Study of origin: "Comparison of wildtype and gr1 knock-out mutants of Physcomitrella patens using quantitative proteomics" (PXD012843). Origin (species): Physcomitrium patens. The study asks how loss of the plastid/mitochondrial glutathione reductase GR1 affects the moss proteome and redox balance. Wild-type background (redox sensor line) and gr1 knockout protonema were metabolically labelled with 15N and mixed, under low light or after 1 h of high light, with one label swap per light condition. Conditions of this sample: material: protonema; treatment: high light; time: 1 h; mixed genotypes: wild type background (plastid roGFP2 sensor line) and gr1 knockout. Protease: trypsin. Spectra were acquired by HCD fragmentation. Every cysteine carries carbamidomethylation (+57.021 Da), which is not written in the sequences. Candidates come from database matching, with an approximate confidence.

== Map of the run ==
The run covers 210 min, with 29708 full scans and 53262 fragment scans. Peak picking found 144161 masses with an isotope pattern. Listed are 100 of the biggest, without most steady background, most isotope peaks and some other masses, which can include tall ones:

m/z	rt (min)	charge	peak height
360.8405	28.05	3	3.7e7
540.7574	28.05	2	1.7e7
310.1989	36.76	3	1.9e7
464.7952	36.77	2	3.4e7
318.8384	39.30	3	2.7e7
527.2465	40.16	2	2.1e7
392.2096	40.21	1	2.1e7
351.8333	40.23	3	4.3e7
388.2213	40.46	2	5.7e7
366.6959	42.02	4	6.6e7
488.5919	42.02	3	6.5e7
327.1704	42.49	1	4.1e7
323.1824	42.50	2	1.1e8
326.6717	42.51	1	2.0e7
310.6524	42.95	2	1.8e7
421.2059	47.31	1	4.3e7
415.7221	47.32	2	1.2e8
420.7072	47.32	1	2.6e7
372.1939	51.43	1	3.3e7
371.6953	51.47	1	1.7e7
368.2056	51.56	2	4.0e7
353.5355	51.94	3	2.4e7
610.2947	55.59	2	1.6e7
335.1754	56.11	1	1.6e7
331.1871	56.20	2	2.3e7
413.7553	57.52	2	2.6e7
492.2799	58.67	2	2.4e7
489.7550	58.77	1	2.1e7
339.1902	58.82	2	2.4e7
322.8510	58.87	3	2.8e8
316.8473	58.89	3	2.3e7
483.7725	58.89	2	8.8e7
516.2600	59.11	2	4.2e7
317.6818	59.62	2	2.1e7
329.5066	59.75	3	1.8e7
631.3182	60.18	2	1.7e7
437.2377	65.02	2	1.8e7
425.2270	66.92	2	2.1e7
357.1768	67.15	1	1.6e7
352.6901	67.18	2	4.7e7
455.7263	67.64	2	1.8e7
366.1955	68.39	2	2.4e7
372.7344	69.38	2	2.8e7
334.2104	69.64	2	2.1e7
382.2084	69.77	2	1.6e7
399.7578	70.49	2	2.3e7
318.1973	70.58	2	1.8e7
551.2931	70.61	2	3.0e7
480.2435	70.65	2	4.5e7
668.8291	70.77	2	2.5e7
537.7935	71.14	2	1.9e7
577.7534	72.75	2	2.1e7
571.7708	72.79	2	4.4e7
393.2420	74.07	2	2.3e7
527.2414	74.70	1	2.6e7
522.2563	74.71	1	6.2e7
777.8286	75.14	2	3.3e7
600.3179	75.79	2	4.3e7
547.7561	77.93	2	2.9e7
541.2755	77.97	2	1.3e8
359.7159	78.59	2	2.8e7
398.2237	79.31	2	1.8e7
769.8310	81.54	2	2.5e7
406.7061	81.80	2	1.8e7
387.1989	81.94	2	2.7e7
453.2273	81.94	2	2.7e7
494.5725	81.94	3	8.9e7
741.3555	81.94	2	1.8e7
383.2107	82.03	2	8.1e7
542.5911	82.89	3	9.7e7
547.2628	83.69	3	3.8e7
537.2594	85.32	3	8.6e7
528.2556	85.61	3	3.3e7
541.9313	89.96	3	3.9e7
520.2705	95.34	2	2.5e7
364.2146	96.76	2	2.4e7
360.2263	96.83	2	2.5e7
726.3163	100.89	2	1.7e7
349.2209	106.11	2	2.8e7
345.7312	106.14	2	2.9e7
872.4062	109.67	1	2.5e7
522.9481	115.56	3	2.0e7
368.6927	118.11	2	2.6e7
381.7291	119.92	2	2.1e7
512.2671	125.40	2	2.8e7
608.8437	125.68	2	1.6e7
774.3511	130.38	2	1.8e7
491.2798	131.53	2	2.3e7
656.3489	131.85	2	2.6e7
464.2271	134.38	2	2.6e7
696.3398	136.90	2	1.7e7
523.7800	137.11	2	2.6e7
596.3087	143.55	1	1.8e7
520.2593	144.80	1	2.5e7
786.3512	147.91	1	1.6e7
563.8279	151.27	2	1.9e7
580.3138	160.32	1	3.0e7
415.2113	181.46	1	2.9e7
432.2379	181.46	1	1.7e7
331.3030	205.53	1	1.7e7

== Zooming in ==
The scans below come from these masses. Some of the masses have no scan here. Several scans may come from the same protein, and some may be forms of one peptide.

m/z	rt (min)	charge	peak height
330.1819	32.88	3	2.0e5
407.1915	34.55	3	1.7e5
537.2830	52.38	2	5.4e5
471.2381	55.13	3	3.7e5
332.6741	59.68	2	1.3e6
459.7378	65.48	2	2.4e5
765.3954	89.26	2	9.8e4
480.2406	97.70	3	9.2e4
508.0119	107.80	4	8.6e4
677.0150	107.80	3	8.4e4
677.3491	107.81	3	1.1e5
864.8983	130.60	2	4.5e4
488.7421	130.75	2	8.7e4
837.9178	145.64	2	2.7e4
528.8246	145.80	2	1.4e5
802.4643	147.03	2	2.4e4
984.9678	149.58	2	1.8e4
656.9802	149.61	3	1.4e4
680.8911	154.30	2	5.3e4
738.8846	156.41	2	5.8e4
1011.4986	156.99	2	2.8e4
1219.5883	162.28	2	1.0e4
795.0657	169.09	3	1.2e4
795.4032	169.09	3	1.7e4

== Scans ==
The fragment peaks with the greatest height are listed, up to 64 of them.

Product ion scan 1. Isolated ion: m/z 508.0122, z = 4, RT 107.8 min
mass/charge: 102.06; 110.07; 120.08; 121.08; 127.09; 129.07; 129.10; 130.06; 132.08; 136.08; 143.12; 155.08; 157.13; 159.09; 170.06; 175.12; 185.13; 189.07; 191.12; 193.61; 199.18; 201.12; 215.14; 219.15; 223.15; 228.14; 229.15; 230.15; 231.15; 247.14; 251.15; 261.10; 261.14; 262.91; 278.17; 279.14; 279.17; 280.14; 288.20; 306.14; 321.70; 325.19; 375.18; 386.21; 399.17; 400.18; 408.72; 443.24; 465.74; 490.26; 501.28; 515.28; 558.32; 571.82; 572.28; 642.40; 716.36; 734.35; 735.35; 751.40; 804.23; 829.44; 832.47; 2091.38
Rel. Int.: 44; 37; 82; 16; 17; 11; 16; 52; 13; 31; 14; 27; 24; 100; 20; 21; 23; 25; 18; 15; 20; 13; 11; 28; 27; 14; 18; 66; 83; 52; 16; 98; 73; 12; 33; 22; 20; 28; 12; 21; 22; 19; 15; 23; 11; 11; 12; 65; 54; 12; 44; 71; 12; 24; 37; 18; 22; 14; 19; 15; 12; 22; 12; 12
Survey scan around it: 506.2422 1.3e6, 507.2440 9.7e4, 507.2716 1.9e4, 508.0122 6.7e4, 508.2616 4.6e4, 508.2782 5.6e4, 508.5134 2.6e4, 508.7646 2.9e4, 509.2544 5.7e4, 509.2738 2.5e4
Candidate: HIIVTHDGGVIWEEGPNR
Match confidence: 99%
Alternatives: n/a
Source protein: CBM20 domain-containing protein (LOC112295256, A0A2K1J155)
Ions assigned:
175.12,y1
386.21,y3
193.61,y3^2
443.24,y4
572.28,y5
251.15,b2
408.72,b7^2
465.74,b9^2
515.28,b10^2
571.82,b11^2
223.15,a2
102.06,imm. E
110.07,imm. H
159.09,imm. W

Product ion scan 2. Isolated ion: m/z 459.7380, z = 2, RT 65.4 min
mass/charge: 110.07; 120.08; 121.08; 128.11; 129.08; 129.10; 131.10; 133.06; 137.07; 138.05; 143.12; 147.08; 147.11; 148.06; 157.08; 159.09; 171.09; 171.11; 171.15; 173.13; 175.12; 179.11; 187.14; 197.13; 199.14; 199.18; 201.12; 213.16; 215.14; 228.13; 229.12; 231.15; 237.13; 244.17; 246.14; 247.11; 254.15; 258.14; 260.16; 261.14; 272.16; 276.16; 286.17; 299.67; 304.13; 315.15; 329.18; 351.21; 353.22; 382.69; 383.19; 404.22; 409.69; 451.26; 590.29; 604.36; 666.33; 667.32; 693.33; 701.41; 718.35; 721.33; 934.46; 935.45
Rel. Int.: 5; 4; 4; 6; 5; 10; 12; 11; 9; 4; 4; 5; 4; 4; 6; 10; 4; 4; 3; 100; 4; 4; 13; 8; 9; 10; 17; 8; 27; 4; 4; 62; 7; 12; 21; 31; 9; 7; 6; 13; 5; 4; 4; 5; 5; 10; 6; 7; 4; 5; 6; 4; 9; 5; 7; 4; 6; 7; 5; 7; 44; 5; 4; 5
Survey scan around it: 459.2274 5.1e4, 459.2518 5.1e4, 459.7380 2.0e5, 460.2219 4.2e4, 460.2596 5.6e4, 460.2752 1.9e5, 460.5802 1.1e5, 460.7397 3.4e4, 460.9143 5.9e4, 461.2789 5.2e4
Candidate: SIGAWQEK
Match confidence: 99%
Alternatives: n/a
Source protein: CBM20 domain-containing protein (LOC112295256, A0A2K1J155)
Ions assigned:
147.11,y1
276.16,y2
404.22,y3
590.29,y4
718.35,y6
201.12,b2
258.14,b3
329.18,b4
129.10,y1-H2O
173.13,a2
315.15,internal GAW
159.09,imm. W

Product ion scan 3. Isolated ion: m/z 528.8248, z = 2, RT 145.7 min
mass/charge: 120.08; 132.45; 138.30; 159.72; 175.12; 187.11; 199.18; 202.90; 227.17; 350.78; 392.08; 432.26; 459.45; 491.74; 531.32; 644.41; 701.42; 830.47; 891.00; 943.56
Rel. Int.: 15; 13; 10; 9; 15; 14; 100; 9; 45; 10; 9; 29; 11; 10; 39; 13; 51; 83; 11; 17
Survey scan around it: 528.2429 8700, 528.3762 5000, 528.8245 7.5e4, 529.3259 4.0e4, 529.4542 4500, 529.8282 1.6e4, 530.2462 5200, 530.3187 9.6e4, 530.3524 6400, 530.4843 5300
Candidate: LLEGLVSGLR
Match confidence: 99%
Alternatives: n/a
Source protein: CBM20 domain-containing protein (LOC112295256, A0A2K1J155)
Ions assigned:
175.12,y1
432.26,y4
531.32,y5
644.41,y6
701.42,y7
830.47,y8
943.56,y9
227.17,b2
199.18,a2
187.11,internal VS

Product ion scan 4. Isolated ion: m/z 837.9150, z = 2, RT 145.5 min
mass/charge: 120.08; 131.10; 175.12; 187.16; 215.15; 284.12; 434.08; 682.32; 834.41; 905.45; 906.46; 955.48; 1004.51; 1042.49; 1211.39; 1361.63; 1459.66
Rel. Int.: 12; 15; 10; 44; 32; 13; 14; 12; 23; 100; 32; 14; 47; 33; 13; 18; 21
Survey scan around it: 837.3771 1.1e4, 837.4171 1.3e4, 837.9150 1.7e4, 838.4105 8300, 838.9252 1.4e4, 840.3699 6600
Candidate: SAGPEDLVATENMLAR picked at isotope +1
Match confidence: 90%
Alternatives: n/a
Source protein: CBM20 domain-containing protein (LOC112295256, A0A2K1J155)
Ions assigned:
175.12,y1
834.41,y7
905.45,y8
1004.51,y9
284.12,internal GPE

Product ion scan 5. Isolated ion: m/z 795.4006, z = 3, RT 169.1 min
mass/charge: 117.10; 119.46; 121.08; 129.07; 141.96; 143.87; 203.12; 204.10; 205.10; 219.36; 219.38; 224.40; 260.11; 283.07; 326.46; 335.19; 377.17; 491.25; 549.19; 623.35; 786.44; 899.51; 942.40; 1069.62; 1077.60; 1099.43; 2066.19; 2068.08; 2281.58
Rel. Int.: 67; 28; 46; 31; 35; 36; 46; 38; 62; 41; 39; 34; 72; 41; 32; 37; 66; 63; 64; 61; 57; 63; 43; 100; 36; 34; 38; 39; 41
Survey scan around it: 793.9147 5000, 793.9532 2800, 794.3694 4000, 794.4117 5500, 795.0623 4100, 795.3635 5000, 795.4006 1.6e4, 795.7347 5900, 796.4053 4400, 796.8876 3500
Candidate: VCPAPCEGACVLGIIENPVSIK picked at isotope +1
Match confidence: 60%
Alternatives: n/a
Source protein: glutamate synthase (NADH) (LOC112291706, A0A2K1JGX6), if the peptide is right
Ions assigned:
786.44,y7
899.51,y8
1069.62,y10
260.11,b2

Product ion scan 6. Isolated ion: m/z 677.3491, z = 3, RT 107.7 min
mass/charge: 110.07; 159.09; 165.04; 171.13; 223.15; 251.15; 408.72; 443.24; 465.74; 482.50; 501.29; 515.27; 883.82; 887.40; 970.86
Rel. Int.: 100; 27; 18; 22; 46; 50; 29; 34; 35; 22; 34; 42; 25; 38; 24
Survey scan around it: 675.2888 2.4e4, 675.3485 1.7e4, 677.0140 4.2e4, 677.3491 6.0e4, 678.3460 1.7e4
Candidate: HIIVTHDGGVIWEEGPNR picked at isotope +1
Match confidence: 90%
Alternatives: n/a
Source protein: CBM20 domain-containing protein (LOC112295256, A0A2K1J155)
Ions assigned:
443.24,y4
887.40,y7
251.15,b2
408.72,b7^2
465.74,b9^2
515.27,b10^2
223.15,a2
110.07,imm. H
159.09,imm. W

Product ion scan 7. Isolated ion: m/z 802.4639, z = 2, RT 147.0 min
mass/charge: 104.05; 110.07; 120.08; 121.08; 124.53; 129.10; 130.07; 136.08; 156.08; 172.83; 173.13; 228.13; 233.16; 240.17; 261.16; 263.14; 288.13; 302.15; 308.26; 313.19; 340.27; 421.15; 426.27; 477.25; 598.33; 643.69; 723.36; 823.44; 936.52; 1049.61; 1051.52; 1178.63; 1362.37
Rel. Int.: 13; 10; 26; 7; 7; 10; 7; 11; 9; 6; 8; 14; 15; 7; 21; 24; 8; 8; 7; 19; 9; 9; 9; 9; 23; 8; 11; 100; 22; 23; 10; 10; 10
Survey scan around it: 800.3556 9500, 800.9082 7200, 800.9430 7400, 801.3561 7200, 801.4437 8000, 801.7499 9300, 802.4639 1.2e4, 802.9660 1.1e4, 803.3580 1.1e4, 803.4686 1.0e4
Candidate: VVNLELLPQPPQTR
Match confidence: 90%
Alternatives: n/a
Source protein: glutamate synthase (NADH) (LOC112291706, A0A2K1JGX6)
Ions assigned:
598.33,y5
823.44,y7
936.52,y8
1049.61,y9
313.19,b3
426.27,b4
228.13,internal NL

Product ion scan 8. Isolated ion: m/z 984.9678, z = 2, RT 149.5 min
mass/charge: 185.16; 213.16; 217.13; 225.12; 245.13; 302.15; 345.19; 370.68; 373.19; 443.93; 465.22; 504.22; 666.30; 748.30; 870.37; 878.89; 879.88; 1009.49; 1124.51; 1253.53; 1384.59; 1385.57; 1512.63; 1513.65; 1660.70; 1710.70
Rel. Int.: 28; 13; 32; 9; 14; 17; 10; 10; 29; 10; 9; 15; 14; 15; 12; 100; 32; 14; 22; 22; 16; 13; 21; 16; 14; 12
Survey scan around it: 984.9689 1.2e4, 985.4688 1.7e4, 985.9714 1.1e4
Candidate: VIPFGAMEDTLENSGSSSK
Match confidence: 90%
Alternatives: n/a
Source protein: CBM20 domain-containing protein (LOC112295256, A0A2K1J155)
Ions assigned:
465.22,y5
666.30,y7
1009.49,y10
1124.51,y11
1253.53,y12
1384.59,y13
1512.63,y15
878.89,y17^2
213.16,b2
870.37,y17-NH3^2
185.16,a2
217.13,internal PF-CO
245.13,internal PF
302.15,internal PFG
373.19,internal PFGA

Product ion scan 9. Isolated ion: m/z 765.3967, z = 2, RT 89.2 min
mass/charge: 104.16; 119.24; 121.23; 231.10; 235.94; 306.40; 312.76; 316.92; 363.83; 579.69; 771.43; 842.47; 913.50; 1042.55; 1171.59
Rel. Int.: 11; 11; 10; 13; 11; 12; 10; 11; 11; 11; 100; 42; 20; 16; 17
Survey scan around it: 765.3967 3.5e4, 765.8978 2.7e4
Candidate: ASVTEEAAPSTIRPT
Match confidence: 90%
Alternatives: n/a
Source protein: glutamate synthase (NADH) (LOC112291706, A0A2K1JGX6)
Ions assigned:
771.43,y7
842.47,y8
913.50,y9
1042.55,y10
1171.59,y11
231.10,internal TE

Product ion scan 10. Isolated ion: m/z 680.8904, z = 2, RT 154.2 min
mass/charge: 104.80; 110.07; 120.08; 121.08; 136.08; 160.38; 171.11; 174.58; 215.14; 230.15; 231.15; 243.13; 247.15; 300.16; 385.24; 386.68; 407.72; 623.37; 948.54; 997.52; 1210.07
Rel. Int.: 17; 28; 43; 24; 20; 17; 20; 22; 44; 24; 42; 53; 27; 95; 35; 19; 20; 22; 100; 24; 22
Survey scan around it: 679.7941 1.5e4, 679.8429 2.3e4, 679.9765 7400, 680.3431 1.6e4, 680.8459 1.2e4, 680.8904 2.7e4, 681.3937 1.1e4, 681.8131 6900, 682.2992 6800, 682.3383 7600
Candidate: LEGLPIDTIYVK
Match confidence: 90%
Alternatives: n/a
Source protein: glutamate synthase (NADH) (LOC112291706, A0A2K1JGX6)
Ions assigned:
948.54,y8
243.13,b2
300.16,b3
623.37,b6
215.14,a2
171.11,internal GL
136.08,imm. Y

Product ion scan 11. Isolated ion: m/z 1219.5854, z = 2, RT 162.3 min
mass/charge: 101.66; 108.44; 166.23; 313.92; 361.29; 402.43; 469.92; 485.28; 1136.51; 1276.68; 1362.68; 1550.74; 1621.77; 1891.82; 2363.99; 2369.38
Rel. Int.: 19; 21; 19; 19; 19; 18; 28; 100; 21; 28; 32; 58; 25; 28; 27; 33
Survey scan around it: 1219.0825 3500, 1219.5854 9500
Candidate: SSANVEDLAGMSGAGLYESIPNVR picked at isotope +1
Match confidence: 40%
Alternatives: SSAN(deam)VEDLAGMSGAGLYESIPNVR [20%]
The extra dalton could be deamidation or an isotope peak.
Source protein: CBM20 domain-containing protein (LOC112295256, A0A2K1J155), if the peptide is right
Ions assigned (top candidate):
485.28,y4
1362.68,y13
1550.74,y15
1621.77,y16

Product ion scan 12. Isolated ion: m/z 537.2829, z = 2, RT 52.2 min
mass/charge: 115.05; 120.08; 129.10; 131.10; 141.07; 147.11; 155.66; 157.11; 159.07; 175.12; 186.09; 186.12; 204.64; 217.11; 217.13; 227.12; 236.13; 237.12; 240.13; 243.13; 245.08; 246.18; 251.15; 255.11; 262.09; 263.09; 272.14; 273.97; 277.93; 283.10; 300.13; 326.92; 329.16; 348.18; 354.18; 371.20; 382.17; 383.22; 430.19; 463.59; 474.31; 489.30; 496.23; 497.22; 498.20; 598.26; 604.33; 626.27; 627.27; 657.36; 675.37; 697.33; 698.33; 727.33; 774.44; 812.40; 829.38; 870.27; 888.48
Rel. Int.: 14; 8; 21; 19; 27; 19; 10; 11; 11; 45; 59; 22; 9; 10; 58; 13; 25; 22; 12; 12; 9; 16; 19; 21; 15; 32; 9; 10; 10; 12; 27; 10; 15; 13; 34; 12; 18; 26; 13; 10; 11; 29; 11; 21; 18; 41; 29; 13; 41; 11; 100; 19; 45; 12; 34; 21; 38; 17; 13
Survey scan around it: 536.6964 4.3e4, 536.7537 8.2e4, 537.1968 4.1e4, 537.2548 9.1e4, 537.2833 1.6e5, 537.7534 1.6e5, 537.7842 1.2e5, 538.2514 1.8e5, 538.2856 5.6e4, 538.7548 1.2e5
Candidate: GGANVADGSVVK
Match confidence: 99%
Alternatives: n/a
Source protein: CBM20 domain-containing protein (LOC112295256, A0A2K1J155)
Ions assigned:
147.11,y1
246.18,y2
489.30,y5
604.33,y6
675.37,y7
774.44,y8
888.48,y9
115.05,b2
186.09,b3
300.13,b4
129.10,y1-H2O
657.36,y7-H2O
283.10,b4-NH3
382.17,b5-NH3

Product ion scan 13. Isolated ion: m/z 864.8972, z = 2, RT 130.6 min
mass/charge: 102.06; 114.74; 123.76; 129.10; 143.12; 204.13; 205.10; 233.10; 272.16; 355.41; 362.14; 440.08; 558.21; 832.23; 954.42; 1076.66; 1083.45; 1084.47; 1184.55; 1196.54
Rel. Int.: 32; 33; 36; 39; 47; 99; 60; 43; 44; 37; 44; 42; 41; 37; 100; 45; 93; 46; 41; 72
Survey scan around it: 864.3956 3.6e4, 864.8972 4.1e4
Candidate: GITMELEGDSNDYVGK picked at isotope +1
Match confidence: 90%
Alternatives: n/a
Source protein: glutamate synthase (NADH) (LOC112291706, A0A2K1JGX6)
Ions assigned:
204.13,y2
954.42,y9
1083.45,y10
1196.54,y11
272.16,b3
129.10,y1-H2O
143.12,a2
205.10,internal TM-CO
233.10,internal TM
362.14,internal TME
102.06,imm. E

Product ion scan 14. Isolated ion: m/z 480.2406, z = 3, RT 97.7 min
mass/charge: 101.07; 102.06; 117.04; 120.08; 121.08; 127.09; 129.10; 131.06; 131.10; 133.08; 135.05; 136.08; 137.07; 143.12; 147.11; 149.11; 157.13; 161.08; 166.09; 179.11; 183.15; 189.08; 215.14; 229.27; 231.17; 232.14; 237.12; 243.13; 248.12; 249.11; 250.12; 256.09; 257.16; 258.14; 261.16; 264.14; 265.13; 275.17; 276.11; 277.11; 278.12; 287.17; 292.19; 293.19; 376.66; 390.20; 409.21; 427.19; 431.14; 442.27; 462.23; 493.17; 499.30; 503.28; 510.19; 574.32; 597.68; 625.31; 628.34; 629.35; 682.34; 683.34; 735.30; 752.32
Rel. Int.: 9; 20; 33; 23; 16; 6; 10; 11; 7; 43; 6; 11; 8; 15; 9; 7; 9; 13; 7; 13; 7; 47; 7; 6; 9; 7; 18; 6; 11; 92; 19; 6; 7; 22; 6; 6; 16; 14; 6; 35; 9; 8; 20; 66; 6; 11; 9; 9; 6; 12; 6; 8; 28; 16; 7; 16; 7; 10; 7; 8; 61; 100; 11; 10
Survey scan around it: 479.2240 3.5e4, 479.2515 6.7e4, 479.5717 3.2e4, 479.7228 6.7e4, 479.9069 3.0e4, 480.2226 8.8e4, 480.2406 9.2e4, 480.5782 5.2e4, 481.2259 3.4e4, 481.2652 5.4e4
Candidate: QDHELELALDQK
Match confidence: 85%
Alternatives: n/a
Source protein: glutamate synthase (NADH) (LOC112291706, A0A2K1JGX6)
Ions assigned:
147.11,y1
275.17,y2
390.20,y3
503.28,y4
574.32,y5
510.19,b4
752.32,b6
376.66,b6^2
129.10,y1-H2O
257.16,y2-H2O
258.14,y2-NH3
493.17,b4-NH3
735.30,b6-NH3
101.07,a1
102.06,imm. E

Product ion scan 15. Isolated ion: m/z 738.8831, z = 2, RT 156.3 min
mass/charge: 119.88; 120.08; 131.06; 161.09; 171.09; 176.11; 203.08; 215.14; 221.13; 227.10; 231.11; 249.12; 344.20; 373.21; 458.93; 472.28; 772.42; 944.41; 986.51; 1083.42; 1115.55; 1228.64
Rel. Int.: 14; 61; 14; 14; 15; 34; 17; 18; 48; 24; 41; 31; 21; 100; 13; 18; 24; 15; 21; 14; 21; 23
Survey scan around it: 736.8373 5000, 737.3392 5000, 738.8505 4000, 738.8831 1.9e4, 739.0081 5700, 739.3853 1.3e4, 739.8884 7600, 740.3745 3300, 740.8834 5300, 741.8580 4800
Candidate: FTLEDVVNSVPEK
Match confidence: 99%
Alternatives: n/a
Source protein: glutamate synthase (NADH) (LOC112291706, A0A2K1JGX6)
Ions assigned:
373.21,y3
472.28,y4
772.42,y7
986.51,y9
1115.55,y10
1228.64,y11
249.12,b2
231.11,b2-H2O
344.20,b3-H2O
221.13,a2
215.14,internal TL
227.10,internal PE
120.08,imm. F

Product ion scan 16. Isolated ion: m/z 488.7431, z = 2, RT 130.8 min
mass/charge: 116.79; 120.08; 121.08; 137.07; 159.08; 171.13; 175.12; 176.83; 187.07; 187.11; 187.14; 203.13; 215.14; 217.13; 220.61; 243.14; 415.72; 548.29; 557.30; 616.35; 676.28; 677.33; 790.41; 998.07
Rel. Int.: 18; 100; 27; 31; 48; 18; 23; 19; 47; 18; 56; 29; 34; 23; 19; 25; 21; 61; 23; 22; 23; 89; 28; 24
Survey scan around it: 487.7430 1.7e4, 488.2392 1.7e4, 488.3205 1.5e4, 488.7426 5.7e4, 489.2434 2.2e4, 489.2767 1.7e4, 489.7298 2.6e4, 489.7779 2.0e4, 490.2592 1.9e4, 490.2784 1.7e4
Candidate: DALEMLER
Match confidence: 90%
Alternatives: n/a
Source protein: glutamate synthase (NADH) (LOC112291706, A0A2K1JGX6)
Ions assigned:
175.12,y1
548.29,y4
677.33,y5
790.41,y6
187.07,b2
159.08,a2

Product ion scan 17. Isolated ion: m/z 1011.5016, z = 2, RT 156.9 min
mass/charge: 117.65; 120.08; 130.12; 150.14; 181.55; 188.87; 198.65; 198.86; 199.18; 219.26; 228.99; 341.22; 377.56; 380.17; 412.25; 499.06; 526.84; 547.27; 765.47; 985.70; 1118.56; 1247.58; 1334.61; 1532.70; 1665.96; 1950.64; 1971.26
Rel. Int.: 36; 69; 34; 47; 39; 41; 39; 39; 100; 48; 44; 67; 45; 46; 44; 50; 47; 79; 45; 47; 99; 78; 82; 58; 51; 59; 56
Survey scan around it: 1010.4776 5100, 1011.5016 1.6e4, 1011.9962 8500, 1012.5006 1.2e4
Candidate: LINAFESEGGASWLAEEAK
Match confidence: 90%
Alternatives: n/a
Source protein: CBM20 domain-containing protein (LOC112295256, A0A2K1J155)
Ions assigned:
547.27,y5
1247.58,y12
1334.61,y13
341.22,b3
412.25,b4
199.18,a2
120.08,imm. F

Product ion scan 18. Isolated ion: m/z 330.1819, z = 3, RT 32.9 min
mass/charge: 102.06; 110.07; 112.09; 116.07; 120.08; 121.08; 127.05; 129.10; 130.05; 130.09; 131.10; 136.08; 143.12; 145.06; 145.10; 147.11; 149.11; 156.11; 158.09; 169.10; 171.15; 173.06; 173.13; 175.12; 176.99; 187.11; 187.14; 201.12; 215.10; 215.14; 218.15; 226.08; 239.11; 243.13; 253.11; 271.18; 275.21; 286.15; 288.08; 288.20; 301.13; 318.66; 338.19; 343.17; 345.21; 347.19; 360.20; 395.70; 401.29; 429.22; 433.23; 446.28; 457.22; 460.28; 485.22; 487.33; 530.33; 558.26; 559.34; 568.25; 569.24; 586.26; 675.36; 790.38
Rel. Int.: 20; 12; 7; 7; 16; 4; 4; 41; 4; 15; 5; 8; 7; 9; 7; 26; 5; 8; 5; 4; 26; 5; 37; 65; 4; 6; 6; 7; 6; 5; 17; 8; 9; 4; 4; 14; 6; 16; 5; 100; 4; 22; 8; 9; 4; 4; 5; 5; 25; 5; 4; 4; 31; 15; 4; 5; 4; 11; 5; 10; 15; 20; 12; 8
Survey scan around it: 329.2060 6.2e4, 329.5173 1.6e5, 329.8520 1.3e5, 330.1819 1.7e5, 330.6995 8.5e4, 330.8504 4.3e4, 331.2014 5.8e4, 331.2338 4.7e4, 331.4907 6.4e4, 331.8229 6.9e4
Candidate: VVDGDDLKK
Match confidence: 65%
Alternatives: n/a
Source protein: glutamate synthase (NADH) (LOC112291706, A0A2K1JGX6), if the peptide is right
Ions assigned:
147.11,y1
275.21,y2
675.36,y6
338.19,y6^2
790.38,y7
395.70,y7^2
129.10,y1-H2O
130.09,y1-NH3
171.15,a2

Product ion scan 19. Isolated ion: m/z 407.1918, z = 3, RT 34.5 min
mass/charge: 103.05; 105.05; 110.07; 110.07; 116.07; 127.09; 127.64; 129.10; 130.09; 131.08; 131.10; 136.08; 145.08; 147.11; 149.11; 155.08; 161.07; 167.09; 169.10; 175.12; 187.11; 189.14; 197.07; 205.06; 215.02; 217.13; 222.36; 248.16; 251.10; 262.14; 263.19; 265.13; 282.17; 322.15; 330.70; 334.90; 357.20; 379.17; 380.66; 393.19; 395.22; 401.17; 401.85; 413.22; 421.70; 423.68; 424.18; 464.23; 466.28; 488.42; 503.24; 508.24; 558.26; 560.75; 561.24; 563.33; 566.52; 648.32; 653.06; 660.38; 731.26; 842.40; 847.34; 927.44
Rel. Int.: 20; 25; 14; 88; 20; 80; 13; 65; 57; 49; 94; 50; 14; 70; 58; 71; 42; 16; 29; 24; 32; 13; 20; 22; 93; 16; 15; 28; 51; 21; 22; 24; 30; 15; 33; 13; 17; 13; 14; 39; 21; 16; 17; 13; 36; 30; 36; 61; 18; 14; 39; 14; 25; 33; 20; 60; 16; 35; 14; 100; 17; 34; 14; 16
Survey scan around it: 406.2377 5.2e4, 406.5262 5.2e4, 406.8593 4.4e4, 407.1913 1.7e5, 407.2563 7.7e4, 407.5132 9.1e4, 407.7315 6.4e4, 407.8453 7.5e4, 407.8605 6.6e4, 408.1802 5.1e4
Candidate: VDYGHEEAATK
Match confidence: 99%
Alternatives: n/a
Source protein: glutamate synthase (NADH) (LOC112291706, A0A2K1JGX6)
Ions assigned:
147.11,y1
248.16,y2
648.32,y6
393.19,y7^2
842.40,y8
421.70,y8^2
503.24,y9^2
560.75,y10^2
129.10,y1-H2O
130.09,y1-NH3
116.07,y2-NH3^2
187.11,a2
110.07,imm. H
136.08,imm. Y

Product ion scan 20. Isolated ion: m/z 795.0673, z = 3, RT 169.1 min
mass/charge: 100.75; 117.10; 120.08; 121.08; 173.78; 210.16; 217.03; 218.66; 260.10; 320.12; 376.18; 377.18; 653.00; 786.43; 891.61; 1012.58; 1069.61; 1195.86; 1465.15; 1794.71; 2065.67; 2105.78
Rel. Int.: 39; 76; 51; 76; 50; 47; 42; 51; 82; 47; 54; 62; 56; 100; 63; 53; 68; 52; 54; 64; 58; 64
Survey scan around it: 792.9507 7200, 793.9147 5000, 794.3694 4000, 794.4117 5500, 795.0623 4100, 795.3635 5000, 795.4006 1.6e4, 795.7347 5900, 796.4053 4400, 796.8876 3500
Candidate: VCPAPCEGACVLGIIENPVSIK
Match confidence: 60%
Alternatives: n/a
Source protein: glutamate synthase (NADH) (LOC112291706, A0A2K1JGX6), if the peptide is right
Ions assigned:
786.43,y7
1012.58,y9
1069.61,y10
260.10,b2

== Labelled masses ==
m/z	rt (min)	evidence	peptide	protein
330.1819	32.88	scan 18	VVDGDDLKK (uncertain)	glutamate synthase (NADH) (A0A2K1JGX6), if the peptide is right
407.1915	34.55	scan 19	VDYGHEEAATK	glutamate synthase (NADH) (A0A2K1JGX6)
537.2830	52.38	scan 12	GGANVADGSVVK	CBM20 domain-containing protein (A0A2K1J155)
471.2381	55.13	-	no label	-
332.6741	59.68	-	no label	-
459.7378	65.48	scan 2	SIGAWQEK	CBM20 domain-containing protein (A0A2K1J155)
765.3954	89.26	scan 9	ASVTEEAAPSTIRPT	glutamate synthase (NADH) (A0A2K1JGX6)
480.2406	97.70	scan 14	QDHELELALDQK	glutamate synthase (NADH) (A0A2K1JGX6)
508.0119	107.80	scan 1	HIIVTHDGGVIWEEGPNR	CBM20 domain-containing protein (A0A2K1J155)
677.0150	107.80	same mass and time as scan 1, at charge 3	HIIVTHDGGVIWEEGPNR	CBM20 domain-containing protein (A0A2K1J155)
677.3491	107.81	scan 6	HIIVTHDGGVIWEEGPNR picked at isotope +1	CBM20 domain-containing protein (A0A2K1J155)
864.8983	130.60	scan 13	GITMELEGDSNDYVGK picked at isotope +1	glutamate synthase (NADH) (A0A2K1JGX6)
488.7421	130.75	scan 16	DALEMLER	glutamate synthase (NADH) (A0A2K1JGX6)
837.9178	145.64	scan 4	SAGPEDLVATENMLAR picked at isotope +1	CBM20 domain-containing protein (A0A2K1J155)
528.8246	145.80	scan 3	LLEGLVSGLR	CBM20 domain-containing protein (A0A2K1J155)
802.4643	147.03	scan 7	VVNLELLPQPPQTR	glutamate synthase (NADH) (A0A2K1JGX6)
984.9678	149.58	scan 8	VIPFGAMEDTLENSGSSSK	CBM20 domain-containing protein (A0A2K1J155)
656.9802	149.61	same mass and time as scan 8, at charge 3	VIPFGAMEDTLENSGSSSK	CBM20 domain-containing protein (A0A2K1J155)
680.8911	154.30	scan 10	LEGLPIDTIYVK	glutamate synthase (NADH) (A0A2K1JGX6)
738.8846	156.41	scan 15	FTLEDVVNSVPEK	glutamate synthase (NADH) (A0A2K1JGX6)
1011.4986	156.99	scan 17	LINAFESEGGASWLAEEAK	CBM20 domain-containing protein (A0A2K1J155)
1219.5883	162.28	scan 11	SSANVEDLAGMSGAGLYESIPNVR picked at isotope +1 (only a guess)	CBM20 domain-containing protein (A0A2K1J155), if the peptide is right
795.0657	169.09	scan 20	VCPAPCEGACVLGIIENPVSIK (uncertain)	glutamate synthase (NADH) (A0A2K1JGX6), if the peptide is right
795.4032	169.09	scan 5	VCPAPCEGACVLGIIENPVSIK picked at isotope +1 (uncertain)	glutamate synthase (NADH) (A0A2K1JGX6), if the peptide is right

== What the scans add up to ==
- Scans 1, 2, 3, 4, 6, 8, 12 and 17: 7 peptides of CBM20 domain-containing protein (LOC112295256, A0A2K1J155). These scans cover residues 81-88, 114-131, 372-387, 477-486, 518-536, 864-882 and 1078-1089 of its 1148 residues. Scan 11 may belong here too.
- Scans 7, 9, 10, 13, 14, 15, 16 and 19: 8 peptides of glutamate synthase (NADH) (LOC112291706, A0A2K1JGX6). These scans cover residues 154-161, 569-581, 1386-1397, 1439-1450, 1466-1481, 1684-1698, 2019-2032 and 2047-2057 of its 2213 residues. Scans 5, 18 and 20 may belong here too.